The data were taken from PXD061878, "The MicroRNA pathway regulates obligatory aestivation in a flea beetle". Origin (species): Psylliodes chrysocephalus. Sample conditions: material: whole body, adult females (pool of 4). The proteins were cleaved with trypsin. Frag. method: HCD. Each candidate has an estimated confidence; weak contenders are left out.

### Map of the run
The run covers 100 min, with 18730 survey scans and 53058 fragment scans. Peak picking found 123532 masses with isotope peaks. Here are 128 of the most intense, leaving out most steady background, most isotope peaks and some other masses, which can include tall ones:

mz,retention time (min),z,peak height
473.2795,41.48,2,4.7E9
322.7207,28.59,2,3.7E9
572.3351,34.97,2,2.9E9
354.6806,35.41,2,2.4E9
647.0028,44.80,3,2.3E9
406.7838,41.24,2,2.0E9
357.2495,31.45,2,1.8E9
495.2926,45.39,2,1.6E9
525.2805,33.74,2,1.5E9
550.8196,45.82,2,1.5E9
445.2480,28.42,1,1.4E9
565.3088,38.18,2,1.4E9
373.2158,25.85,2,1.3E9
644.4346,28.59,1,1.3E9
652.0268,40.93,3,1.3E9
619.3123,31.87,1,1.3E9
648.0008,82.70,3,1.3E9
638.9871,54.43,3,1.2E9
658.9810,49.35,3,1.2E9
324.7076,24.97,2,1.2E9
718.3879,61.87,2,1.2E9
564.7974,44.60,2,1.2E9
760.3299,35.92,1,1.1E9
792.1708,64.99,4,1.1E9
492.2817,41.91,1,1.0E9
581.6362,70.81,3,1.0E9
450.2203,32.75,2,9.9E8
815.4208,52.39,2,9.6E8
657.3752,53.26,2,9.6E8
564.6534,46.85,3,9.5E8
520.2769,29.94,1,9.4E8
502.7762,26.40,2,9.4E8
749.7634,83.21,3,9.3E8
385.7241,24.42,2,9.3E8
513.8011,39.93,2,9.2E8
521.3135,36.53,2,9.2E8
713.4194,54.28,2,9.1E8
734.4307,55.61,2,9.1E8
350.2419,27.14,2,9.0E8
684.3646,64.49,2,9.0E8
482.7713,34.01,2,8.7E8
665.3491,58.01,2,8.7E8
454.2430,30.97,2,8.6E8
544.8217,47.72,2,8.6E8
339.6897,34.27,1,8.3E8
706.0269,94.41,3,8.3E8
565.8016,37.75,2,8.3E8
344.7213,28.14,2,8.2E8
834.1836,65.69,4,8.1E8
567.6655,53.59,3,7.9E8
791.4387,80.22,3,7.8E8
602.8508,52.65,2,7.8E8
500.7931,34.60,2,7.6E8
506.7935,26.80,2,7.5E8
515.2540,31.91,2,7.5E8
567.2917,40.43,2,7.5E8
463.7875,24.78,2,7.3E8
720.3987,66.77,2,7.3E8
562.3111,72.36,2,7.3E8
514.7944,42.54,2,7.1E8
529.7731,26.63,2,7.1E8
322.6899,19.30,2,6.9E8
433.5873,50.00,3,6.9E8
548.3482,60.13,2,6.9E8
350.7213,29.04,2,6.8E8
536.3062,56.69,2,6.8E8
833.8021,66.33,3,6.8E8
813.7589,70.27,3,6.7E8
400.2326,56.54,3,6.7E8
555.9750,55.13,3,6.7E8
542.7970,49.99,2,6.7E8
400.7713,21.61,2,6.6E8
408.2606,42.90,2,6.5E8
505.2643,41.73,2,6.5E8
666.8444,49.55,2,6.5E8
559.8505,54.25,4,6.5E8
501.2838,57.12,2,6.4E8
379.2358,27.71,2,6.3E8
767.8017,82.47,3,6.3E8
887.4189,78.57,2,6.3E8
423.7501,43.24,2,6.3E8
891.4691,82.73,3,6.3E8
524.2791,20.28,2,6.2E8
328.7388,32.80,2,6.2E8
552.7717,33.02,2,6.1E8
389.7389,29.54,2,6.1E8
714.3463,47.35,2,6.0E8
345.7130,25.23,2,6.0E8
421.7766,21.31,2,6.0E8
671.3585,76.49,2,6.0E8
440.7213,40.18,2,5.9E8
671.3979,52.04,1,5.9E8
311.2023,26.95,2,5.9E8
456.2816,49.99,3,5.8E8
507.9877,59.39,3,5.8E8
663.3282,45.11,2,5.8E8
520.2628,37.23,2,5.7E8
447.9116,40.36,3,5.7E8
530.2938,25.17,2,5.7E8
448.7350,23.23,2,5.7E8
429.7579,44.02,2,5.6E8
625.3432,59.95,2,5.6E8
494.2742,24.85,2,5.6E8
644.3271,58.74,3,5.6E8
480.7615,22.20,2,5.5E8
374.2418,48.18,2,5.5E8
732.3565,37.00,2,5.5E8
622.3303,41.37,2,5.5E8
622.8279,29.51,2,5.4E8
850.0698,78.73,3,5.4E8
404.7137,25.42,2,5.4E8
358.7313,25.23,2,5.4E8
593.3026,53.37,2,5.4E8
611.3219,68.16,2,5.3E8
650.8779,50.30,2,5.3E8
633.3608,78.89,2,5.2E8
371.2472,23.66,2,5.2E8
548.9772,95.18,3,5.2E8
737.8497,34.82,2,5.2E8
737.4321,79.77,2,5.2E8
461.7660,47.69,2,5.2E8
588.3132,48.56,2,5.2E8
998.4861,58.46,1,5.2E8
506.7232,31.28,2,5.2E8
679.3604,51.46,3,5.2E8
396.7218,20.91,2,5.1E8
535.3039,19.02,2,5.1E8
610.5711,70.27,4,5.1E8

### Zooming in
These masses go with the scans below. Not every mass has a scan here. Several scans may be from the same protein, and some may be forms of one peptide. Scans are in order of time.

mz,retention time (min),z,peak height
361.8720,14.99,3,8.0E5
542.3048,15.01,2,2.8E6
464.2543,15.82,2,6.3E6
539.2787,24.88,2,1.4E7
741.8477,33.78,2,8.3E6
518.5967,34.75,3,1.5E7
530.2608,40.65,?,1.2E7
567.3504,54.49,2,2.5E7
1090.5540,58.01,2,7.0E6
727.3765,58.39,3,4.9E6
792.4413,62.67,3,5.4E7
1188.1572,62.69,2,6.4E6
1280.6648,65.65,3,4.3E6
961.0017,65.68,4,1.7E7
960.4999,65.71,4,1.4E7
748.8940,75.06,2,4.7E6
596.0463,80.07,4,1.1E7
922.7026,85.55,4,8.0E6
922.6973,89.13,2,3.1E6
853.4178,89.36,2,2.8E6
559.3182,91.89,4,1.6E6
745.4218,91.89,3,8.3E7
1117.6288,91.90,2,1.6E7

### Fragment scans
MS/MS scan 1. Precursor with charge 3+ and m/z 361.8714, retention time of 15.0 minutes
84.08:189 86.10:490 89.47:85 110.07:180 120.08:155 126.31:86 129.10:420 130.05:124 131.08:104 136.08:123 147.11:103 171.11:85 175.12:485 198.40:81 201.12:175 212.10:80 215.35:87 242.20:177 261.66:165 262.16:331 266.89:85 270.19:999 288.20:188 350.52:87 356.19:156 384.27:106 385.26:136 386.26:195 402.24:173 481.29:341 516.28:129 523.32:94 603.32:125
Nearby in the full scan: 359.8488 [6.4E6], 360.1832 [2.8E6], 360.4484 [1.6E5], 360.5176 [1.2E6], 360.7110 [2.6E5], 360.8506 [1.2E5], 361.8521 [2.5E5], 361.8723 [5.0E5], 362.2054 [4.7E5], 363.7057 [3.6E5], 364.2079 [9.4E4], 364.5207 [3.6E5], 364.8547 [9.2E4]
Peak identities:
175.12	y1 +R
288.20	y2 +I
402.24	y3 +N
516.28	y4 +N
603.32	y5 +S
270.19	b2 +RI
481.29	b4 +PN
242.20	a2
356.19	prec-NH3+++
212.10	int. PN
86.10	imm(L/I)
Top hit: RIPNSNNIR [90%]
Source protein: Uncharacterized protein (PSYICH_LOCUS14928, A0A9P0GMS7)

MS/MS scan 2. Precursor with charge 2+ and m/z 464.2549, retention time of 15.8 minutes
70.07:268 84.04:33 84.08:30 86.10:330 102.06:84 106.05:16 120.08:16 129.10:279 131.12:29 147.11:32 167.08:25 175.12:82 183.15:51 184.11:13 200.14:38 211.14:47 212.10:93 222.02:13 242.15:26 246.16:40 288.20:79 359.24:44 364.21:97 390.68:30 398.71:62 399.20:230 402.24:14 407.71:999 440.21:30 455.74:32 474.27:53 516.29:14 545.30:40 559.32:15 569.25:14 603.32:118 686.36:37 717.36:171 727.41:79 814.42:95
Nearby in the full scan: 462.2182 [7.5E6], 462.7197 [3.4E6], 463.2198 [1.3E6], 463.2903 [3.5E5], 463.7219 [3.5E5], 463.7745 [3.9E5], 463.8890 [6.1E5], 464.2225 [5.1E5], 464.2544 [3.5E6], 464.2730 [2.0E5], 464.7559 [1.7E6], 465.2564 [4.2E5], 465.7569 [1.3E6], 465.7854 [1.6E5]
Compared with scan 1, the neutral mass is about 156.10 Da lighter. Shared peaks include scan 1's y1, y2, y3, y4 and y5.
Peak identities:
175.12	y1 +R
288.20	y2 +I
402.24	y3 +N
516.29	y4 +N
603.32	y5 +S
717.36	y6 +N
814.42	y7 +P
407.71	y7++
211.14	b2 +IP
398.71	y7-H2O++
399.20	y7-NH3++
183.15	a2
455.74	prec-NH3++
184.11	int. PN-CO
212.10	int. PN
70.07	imm(P)
86.10	imm(L/I)
Top hit: IPNSNNIR [99%]
Source protein: Uncharacterized protein (PSYICH_LOCUS14928, A0A9P0GMS7)

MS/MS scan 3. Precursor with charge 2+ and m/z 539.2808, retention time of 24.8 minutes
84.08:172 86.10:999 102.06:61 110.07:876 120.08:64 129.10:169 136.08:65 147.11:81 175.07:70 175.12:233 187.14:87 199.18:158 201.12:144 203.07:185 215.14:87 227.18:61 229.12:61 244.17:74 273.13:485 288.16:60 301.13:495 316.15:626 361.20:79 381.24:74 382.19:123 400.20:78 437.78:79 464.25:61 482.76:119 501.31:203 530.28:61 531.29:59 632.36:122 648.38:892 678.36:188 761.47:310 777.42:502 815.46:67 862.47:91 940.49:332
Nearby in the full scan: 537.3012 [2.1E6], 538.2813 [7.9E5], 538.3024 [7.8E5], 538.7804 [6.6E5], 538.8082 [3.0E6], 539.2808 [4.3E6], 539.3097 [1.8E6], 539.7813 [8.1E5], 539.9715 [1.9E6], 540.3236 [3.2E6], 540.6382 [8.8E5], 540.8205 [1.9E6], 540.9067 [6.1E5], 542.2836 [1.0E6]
Peak identities:
175.12	y1 +R
531.29	y4 +LQD
678.36	y5 +F
777.42	y6 +V
940.49	y7 +Y
301.13	b2 +HY
400.20	b3 +V
382.19	b3-H2O
273.13	a2
530.28	prec-H2O++
86.10	imm(L/I)
110.07	imm(H)
120.08	imm(F)
136.08	imm(Y)
Top hit: HYVFLQDR [90%]
Source protein: Uncharacterized protein (PSYICH_LOCUS14928, A0A9P0GMS7)

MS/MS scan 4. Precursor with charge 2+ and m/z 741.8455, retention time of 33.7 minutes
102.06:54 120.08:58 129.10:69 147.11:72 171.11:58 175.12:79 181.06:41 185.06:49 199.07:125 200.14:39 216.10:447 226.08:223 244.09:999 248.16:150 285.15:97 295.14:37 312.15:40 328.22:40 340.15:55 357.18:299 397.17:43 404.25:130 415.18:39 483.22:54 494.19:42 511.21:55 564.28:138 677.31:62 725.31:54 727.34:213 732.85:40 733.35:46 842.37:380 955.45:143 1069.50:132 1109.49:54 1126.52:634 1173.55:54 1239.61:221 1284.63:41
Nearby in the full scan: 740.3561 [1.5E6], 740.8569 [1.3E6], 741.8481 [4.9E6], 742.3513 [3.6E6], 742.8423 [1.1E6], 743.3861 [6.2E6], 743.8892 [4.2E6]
Peak identities:
147.11	y1 +K
248.16	y2 +T
404.25	y4 +GV
564.28	y5 +C(+57.02)
727.34	y6 +Y
842.37	y7 +D
955.45	y8 +I
1069.50	y9 +N
1126.52	y10 +G
1239.61	y11 +I
244.09	b2 +NE
357.18	b3 +I
129.10	y1-H2O
1109.49	y10-NH3
226.08	b2-H2O
340.15	b3-NH3
397.17	b4-NH3
511.21	b5-NH3
216.10	a2
171.11	int. IG
285.15	int. IGN
102.06	imm(E)
Top hit: NEIGNIDYC(+57.02)GVTK [99%]
Source protein: Uncharacterized protein (PSYICH_LOCUS14928, A0A9P0GMS7)

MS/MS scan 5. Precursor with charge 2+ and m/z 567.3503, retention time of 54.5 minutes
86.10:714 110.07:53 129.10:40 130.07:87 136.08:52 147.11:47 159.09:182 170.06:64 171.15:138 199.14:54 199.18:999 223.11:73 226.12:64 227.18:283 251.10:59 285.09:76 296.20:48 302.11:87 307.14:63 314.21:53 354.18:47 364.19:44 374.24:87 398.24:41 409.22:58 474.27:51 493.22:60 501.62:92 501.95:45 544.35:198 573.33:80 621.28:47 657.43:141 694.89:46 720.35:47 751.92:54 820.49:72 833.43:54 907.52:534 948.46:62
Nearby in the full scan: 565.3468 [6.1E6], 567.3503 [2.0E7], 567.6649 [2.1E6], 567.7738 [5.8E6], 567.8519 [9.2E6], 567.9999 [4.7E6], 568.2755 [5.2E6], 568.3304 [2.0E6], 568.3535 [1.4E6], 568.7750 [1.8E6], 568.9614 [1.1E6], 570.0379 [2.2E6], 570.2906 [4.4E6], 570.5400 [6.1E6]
Peak identities:
147.11	y1 +K
374.24	y3 +NL
544.35	y5 +GL
657.43	y6 +I
820.49	y7 +Y
907.52	y8 +S
227.18	b2 +LI
314.21	b3 +S
129.10	y1-H2O
296.20	b3-H2O
199.18	a2
223.11	int. SY-CO
251.10	int. SY
364.19	int. ISY
398.24	int. IGLN
86.10	imm(L/I)
136.08	imm(Y)
Top hit: LISYIGLNLK [99%]
Source protein: Uncharacterized protein (PSYICH_LOCUS14928, A0A9P0GMS7)

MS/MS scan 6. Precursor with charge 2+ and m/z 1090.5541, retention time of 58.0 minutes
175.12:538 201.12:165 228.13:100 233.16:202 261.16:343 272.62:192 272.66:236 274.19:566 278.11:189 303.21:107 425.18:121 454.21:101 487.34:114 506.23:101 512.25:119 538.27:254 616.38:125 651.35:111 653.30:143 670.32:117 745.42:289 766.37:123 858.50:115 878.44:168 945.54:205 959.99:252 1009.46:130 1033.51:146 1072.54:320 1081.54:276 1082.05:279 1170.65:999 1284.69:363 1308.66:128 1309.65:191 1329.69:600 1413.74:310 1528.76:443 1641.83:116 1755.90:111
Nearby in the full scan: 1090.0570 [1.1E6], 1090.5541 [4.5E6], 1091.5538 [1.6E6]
Peak identities:
175.12	y1 +R
303.21	y2 +K
487.34	y4 +AL
616.38	y5 +E
745.42	y6 +E
858.50	y7 +I
945.54	y8 +S
1170.65	y10 +PQ
1284.69	y11 +N
1413.74	y12 +E
1528.76	y13 +D
1641.83	y14 +L
1755.90	y15 +N
878.44	y15++
959.99	y16++ +Y
1033.51	y17++ +F
261.16	b2 +IF
538.27	b4 +YN
651.35	b5 +L
766.37	b6 +D
1009.46	b8 +EN
233.16	a2
1081.54	prec-NH3++
201.12	int. SI
228.13	int. NL
278.11	int. YN
425.18	int. FYN
506.23	int. YNLD
Top hit: IFYNLDENPQSIEEALKR isolated at M+1 [99%]
Source protein: Uncharacterized protein (PSYICH_LOCUS14928, A0A9P0GMS7)

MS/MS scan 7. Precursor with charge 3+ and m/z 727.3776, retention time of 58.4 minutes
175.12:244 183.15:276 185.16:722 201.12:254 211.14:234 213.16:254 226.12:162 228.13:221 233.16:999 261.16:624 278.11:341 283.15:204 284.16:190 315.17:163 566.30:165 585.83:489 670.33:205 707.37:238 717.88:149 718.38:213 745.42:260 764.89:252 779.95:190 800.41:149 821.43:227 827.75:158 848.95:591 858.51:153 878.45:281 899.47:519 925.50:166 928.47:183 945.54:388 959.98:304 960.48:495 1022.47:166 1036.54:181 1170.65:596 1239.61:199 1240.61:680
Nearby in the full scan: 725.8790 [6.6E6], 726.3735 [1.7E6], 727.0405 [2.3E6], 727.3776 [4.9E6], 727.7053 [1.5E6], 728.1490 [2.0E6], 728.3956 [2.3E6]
Peak identities:
175.12	y1 +R
745.42	y6
858.51	y7 +I
945.54	y8 +S
1170.65	y10 +PQ
585.83	y10++
707.37	y12++ +EN
764.89	y13++ +D
821.43	y14++ +L
878.45	y15++ +N
959.98	y16++ +Y
261.16	b2 +IF
233.16	a2
201.12	int. SI
226.12	int. PQ
228.13	int. NL
278.11	int. YN
960.48	y16++ isotope
Top hit: IFYNLDENPQSIEEALKR isolated at M+1 [99%]
Source protein: Uncharacterized protein (PSYICH_LOCUS14928, A0A9P0GMS7)

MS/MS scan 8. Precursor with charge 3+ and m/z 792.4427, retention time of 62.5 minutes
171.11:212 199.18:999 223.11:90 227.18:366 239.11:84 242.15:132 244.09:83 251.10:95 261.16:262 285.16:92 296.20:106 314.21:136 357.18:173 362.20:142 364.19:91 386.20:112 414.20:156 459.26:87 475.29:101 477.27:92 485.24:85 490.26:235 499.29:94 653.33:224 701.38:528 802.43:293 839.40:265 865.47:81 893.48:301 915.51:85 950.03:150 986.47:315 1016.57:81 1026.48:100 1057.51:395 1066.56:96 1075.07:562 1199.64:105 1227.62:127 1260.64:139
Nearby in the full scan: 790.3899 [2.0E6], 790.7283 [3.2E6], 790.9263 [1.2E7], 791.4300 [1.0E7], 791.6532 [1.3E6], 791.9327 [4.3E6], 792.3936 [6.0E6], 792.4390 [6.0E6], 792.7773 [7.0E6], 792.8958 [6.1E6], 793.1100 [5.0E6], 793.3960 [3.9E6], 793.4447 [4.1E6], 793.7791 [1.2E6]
Peak identities:
261.16	y2 +NK
362.20	y3 +T
475.29	y4 +L
701.38	y6 +PE
802.43	y7 +T
915.51	y8 +I
1016.57	y9 +T
1260.64	y11 +DE
893.48	y16++
950.03	y17++ +I
1075.07	y19++ +SY
227.18	b2 +LI
314.21	b3 +S
477.27	b4 +Y
1066.56	y19-NH3++
296.20	b3-H2O
459.26	b4-H2O
199.18	a2
171.11	int. IG
223.11	int. SY-CO
251.10	int. SY
285.16	int. GLN
364.19	int. ISY
Top hit: LISYIGLNLKDETITPELTNK [99%]
Source protein: Uncharacterized protein (PSYICH_LOCUS14928, A0A9P0GMS7)

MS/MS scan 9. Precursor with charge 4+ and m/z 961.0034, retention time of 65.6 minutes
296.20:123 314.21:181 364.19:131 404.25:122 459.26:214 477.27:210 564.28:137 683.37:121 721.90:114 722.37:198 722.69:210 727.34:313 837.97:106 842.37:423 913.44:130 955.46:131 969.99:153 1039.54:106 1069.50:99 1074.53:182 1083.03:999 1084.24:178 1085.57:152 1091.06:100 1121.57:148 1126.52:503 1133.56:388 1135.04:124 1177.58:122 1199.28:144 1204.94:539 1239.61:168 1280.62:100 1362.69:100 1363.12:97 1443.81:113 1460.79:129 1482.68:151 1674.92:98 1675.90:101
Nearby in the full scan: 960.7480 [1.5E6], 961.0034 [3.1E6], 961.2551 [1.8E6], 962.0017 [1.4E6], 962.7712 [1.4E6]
Peak identities:
404.25	y4
564.28	y5 +C(+57.02)
727.34	y6 +Y
842.37	y7 +D
955.46	y8 +I
1069.50	y9 +N
1126.52	y10 +G
1239.61	y11 +I
1482.68	y13 +NE
913.44	y16++ +TNK
969.99	y17++ +L
1083.03	y19++ +PE
1133.56	y20++ +T
1121.57	y30+++
1204.94	y32+++ +SY
314.21	b3 +LIS
477.27	b4 +Y
1460.79	b13
1674.92	b15 +IT
837.97	b15++
1074.53	y19-NH3++
296.20	b3-H2O
459.26	b4-H2O
721.90	b13-H2O++
364.19	int. ISY
683.37	int. PELTNK
Top hit: LISYIGLNLKDETITPELTNKNEIGNIDYC(+57.02)GVTK isolated at M+2 [99%]
Source protein: Uncharacterized protein (PSYICH_LOCUS14928, A0A9P0GMS7)

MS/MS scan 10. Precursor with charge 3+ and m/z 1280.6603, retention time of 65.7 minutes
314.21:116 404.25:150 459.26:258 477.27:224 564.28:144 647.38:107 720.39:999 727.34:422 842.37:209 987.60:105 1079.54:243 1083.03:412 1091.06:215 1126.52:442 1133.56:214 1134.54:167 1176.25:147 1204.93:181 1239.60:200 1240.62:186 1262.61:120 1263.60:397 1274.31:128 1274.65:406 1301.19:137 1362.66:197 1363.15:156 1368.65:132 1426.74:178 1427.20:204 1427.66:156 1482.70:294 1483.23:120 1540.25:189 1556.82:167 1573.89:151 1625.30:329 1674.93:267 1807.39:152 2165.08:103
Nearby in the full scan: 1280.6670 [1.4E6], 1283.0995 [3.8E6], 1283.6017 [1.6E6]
Peak identities:
404.25	y4
564.28	y5 +C(+57.02)
727.34	y6 +Y
842.37	y7 +D
1126.52	y10 +GNI
1239.60	y11 +I
1368.65	y12 +E
1482.70	y13 +N
2165.08	y19
1083.03	y19++
1133.56	y20++ +T
1240.62	y22++ +TI
1362.66	y24++ +DE
1483.23	y26++ +LK
1540.25	y27++ +N
1625.30	y29++ +GL
1204.93	y32+++ +SYI
314.21	b3 +LIS
477.27	b4 +Y
647.38	b6 +IG
987.60	b9 +LNL
1573.89	b14
1674.93	b15 +T
1556.82	b28++
459.26	b4-H2O
1274.31	prec-H2O+++
1274.65	prec-NH3+++
Top hit: LISYIGLNLKDETITPELTNKNEIGNIDYC(+57.02)GVTK isolated at M+1 [98%]
Source protein: Uncharacterized protein (PSYICH_LOCUS14928, A0A9P0GMS7)

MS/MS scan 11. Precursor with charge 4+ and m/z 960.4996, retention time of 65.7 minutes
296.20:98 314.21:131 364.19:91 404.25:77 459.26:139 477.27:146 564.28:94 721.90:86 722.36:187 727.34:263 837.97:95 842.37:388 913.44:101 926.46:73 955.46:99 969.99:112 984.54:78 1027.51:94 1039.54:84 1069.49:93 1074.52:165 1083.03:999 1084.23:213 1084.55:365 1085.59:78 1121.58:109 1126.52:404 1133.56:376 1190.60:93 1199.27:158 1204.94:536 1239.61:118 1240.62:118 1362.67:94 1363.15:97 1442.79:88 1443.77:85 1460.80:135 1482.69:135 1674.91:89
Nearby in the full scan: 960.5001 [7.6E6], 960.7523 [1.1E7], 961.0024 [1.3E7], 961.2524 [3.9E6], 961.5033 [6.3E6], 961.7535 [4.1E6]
Compared with scan 4, this peptide measures about 2356.29 Da heavier. The peaks in common include scan 4's y4, y5, y6, y7, y8, y9, y10 and y11.
Peak identities:
404.25	y4
564.28	y5 +C(+57.02)
727.34	y6 +Y
842.37	y7 +D
955.46	y8 +I
1069.49	y9 +N
1126.52	y10 +G
1239.61	y11 +I
1482.69	y13 +NE
913.44	y16++ +TNK
969.99	y17++ +L
1083.03	y19++ +PE
722.36	y19+++
1133.56	y20++ +T
1240.62	y22++ +TI
1362.67	y24++ +DE
1121.58	y30+++
1204.94	y32+++ +SY
314.21	b3 +LIS
477.27	b4 +Y
1460.80	b13
1674.91	b15 +IT
837.97	b15++
1074.52	y19-NH3++
296.20	b3-H2O
459.26	b4-H2O
1443.77	b13-NH3
721.90	b13-H2O++
364.19	int. ISY
Top hit: LISYIGLNLKDETITPELTNKNEIGNIDYC(+57.02)GVTK [99%]
Source protein: Uncharacterized protein (PSYICH_LOCUS14928, A0A9P0GMS7)

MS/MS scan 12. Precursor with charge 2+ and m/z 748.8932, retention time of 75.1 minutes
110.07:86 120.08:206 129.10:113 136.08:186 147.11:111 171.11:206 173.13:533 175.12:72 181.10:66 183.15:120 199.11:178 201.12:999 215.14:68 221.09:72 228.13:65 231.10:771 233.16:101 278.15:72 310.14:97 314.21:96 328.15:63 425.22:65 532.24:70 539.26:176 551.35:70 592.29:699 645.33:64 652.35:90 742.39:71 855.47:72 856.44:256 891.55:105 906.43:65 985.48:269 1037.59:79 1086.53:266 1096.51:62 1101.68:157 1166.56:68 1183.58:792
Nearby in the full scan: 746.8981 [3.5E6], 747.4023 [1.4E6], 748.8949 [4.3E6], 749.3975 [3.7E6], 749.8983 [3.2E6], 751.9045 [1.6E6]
Peak identities:
147.11	y1 +K
278.15	y2 +M
425.22	y3 +F
539.26	y4 +N
652.35	y5 +I
856.44	y7 +GF
985.48	y8 +E
1086.53	y9 +T
1183.58	y10 +P
592.29	y10++
201.12	b2 +SL
314.21	b3 +I
129.10	y1-H2O
1166.56	y10-NH3
173.13	a2
171.11	int. PT-CO
181.10	int. PT-H2O
199.11	int. PT
228.13	int. IN
231.10	int. TE
310.14	int. PTE-H2O
328.15	int. PTE
532.24	int. PTEGF
645.33	int. PTEGFI
120.08	imm(F)
Top hit: SLIPTEGFINFMK [99%]
Source protein: Uncharacterized protein (PSYICH_LOCUS14928, A0A9P0GMS7)

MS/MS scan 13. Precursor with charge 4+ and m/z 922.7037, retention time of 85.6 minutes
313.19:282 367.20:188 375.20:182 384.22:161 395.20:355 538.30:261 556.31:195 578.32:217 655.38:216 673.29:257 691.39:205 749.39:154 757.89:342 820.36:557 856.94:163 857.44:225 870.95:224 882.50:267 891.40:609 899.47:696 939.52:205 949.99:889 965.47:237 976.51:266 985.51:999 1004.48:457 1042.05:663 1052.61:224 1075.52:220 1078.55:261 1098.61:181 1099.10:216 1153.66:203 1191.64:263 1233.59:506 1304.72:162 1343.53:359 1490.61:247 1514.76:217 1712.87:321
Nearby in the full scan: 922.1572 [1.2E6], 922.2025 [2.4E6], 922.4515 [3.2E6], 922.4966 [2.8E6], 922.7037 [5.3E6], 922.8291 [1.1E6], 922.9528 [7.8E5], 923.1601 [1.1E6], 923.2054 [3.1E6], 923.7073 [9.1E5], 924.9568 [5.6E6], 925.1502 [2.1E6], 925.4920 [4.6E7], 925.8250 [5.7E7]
Peak identities:
578.32	y6
691.39	y7 +L
965.47	y9 +NC(+57.02)
1078.55	y10 +L
1191.64	y11 +L
1304.72	y12 +L
870.95	y17++
899.47	y18++ +G
949.99	y19++ +T
985.51	y20++ +A
1042.05	y21++ +L
375.20	b3 +NIF
1343.53	b12
1490.61	b13 +F
976.51	y20-H2O++
Top hit: NIFDSSSNFDTDFLLATGGNGAHLLLNC(+57.02)LSGSSLK isolated at M+2 [90%]
Source protein: Uncharacterized protein (PSYICH_LOCUS14928, A0A9P0GMS7)

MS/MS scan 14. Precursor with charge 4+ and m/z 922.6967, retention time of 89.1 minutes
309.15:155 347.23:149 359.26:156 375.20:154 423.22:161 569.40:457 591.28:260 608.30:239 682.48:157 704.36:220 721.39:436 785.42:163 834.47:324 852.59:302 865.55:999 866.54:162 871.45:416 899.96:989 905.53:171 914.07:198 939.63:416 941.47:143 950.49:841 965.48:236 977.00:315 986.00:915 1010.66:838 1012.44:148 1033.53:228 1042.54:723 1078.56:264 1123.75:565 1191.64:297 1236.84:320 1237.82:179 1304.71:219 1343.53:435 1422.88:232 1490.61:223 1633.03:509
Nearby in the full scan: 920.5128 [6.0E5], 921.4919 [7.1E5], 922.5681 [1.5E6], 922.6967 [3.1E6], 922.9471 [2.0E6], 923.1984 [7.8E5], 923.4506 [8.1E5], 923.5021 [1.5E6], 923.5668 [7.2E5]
Peak identities:
347.23	y3 +SLK
965.48	y9
1078.56	y10 +L
1191.64	y11 +L
1304.71	y12 +L
721.39	y13++ +H
785.42	y15++ +GA
871.45	y17++ +GN(+0.98)
899.96	y18++ +G
950.49	y19++ +T
986.00	y20++ +A
1042.54	y21++ +L
941.47	y27+++
375.20	b3 +NIF
1012.44	b9
1343.53	b12 +DTD
1490.61	b13 +F
977.00	y20-H2O++
1033.53	y21-H2O++
Top hit: NIFDSSSNFDTDFLLATGGN(+0.98)GAHLLLNC(+57.02)LSGSSLK isolated at M+1 [90%]
Source protein: Uncharacterized protein (PSYICH_LOCUS14928, A0A9P0GMS7)

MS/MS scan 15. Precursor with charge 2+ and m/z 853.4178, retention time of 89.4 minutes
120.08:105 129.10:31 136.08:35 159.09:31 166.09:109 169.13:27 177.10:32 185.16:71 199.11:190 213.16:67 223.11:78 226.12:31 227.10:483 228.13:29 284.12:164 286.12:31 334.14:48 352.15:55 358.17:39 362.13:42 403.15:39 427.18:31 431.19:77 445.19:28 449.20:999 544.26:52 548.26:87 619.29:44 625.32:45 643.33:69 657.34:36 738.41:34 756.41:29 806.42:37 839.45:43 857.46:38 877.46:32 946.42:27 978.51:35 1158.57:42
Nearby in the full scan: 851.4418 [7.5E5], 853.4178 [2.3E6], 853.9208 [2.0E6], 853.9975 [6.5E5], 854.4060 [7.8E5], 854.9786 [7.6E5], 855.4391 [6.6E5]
Peak identities:
166.09	y1 +F
223.11	y2 +G
352.15	y3 +E
449.20	y4 +P
213.16	b2 +LV
643.33	b6
756.41	b7 +L
857.46	b8 +T
1158.57	b10 +WD
334.14	y3-H2O
431.19	y4-H2O
625.32	b6-H2O
738.41	b7-H2O
839.45	b8-H2O
185.16	a2
199.11	int. PE-CO
227.10	int. PE
284.12	int. PEG
445.19	int. DDTL
120.08	imm(F)
159.09	imm(W)
Top hit: LVVDDTLTWDVPEGF [99%]
Source protein: Uncharacterized protein (PSYICH_LOCUS14928, A0A9P0GMS7)

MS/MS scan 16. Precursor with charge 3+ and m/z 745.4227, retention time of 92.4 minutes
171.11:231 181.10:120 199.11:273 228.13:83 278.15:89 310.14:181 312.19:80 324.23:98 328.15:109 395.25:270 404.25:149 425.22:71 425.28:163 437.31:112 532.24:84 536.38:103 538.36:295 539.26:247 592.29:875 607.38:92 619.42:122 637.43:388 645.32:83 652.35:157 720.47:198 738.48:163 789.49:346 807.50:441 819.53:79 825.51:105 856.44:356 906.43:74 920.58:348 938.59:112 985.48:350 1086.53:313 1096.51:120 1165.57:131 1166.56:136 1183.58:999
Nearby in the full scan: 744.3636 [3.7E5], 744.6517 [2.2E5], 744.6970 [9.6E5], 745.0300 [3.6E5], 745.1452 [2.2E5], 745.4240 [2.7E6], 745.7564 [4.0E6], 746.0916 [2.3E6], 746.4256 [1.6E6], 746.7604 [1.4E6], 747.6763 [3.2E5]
Against scan 12, the neutral mass is about 737.47 Da heavier. The peaks in common include scan 12's y3, y4, y5, y7, y8, y9, y10 and y10++. Moved by the same mass: that scan's b2 to 938.59 (b9 here).
Peak identities:
278.15	y2 +MK
425.22	y3 +F
539.26	y4 +N
652.35	y5 +I
856.44	y7 +GF
985.48	y8 +E
1086.53	y9 +T
1183.58	y10 +P
592.29	y10++
199.11	b2 +TP
312.19	b3 +I
425.28	b4 +L
538.36	b5 +L
637.43	b6 +V
738.48	b7 +T
825.51	b8 +S
938.59	b9 +L
1165.57	y10-H2O
1166.56	y10-NH3
181.10	b2-H2O
619.42	b6-H2O
720.47	b7-H2O
807.50	b8-H2O
920.58	b9-H2O
171.11	a2
228.13	int. IN
310.14	int. PTE-H2O
324.23	int. PIL
328.15	int. PTE
437.31	int. PILL
532.24	int. PTEGF
536.38	int. PILLV
645.32	int. PTEGFI
Top hit: TPILLVTSLIPTEGFINFMK [98%]
Source protein: Uncharacterized protein (PSYICH_LOCUS14928, A0A9P0GMS7)

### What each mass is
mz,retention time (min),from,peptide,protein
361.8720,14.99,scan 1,RIPNSNNIR,Uncharacterized protein (A0A9P0GMS7)
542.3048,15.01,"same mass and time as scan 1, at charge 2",RIPNSNNIR,Uncharacterized protein (A0A9P0GMS7)
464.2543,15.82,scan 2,IPNSNNIR,Uncharacterized protein (A0A9P0GMS7)
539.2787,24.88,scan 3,HYVFLQDR,Uncharacterized protein (A0A9P0GMS7)
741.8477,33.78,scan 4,NEIGNIDYC(+57.02)GVTK,Uncharacterized protein (A0A9P0GMS7)
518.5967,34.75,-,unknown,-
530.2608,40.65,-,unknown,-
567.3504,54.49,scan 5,LISYIGLNLK,Uncharacterized protein (A0A9P0GMS7)
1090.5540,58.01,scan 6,IFYNLDENPQSIEEALKR isolated at M+1,Uncharacterized protein (A0A9P0GMS7)
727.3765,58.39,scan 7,IFYNLDENPQSIEEALKR isolated at M+1,Uncharacterized protein (A0A9P0GMS7)
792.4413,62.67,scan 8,LISYIGLNLKDETITPELTNK,Uncharacterized protein (A0A9P0GMS7)
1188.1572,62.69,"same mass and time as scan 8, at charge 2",LISYIGLNLKDETITPELTNK,Uncharacterized protein (A0A9P0GMS7)
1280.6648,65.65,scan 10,LISYIGLNLKDETITPELTNKNEIGNIDYC(+57.02)GVTK isolated at M+1,Uncharacterized protein (A0A9P0GMS7)
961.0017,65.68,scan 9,LISYIGLNLKDETITPELTNKNEIGNIDYC(+57.02)GVTK isolated at M+2,Uncharacterized protein (A0A9P0GMS7)
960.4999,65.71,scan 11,LISYIGLNLKDETITPELTNKNEIGNIDYC(+57.02)GVTK,Uncharacterized protein (A0A9P0GMS7)
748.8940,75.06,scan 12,SLIPTEGFINFMK,Uncharacterized protein (A0A9P0GMS7)
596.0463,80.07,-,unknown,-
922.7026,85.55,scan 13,NIFDSSSNFDTDFLLATGGNGAHLLLNC(+57.02)LSGSSLK isolated at M+2,Uncharacterized protein (A0A9P0GMS7)
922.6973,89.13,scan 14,NIFDSSSNFDTDFLLATGGN(+0.98)GAHLLLNC(+57.02)LSGSSLK isolated at M+1,Uncharacterized protein (A0A9P0GMS7)
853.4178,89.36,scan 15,LVVDDTLTWDVPEGF,Uncharacterized protein (A0A9P0GMS7)
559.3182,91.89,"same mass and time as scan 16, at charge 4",TPILLVTSLIPTEGFINFMK,Uncharacterized protein (A0A9P0GMS7)
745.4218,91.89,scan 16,TPILLVTSLIPTEGFINFMK,Uncharacterized protein (A0A9P0GMS7)
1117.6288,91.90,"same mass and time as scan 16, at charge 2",TPILLVTSLIPTEGFINFMK,Uncharacterized protein (A0A9P0GMS7)

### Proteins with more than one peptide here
- Scans 1, 2, 3, 4, 5, 6, 7, 8, 9, 10, 11, 12, 13, 14, 15 and 16: 12 peptides of Uncharacterized protein (PSYICH_LOCUS14928, A0A9P0GMS7). These scans cover residues 1275-1294, 1298-1324, 1364-1397, 1415-1429 and 1500-1542 of its 2132 residues.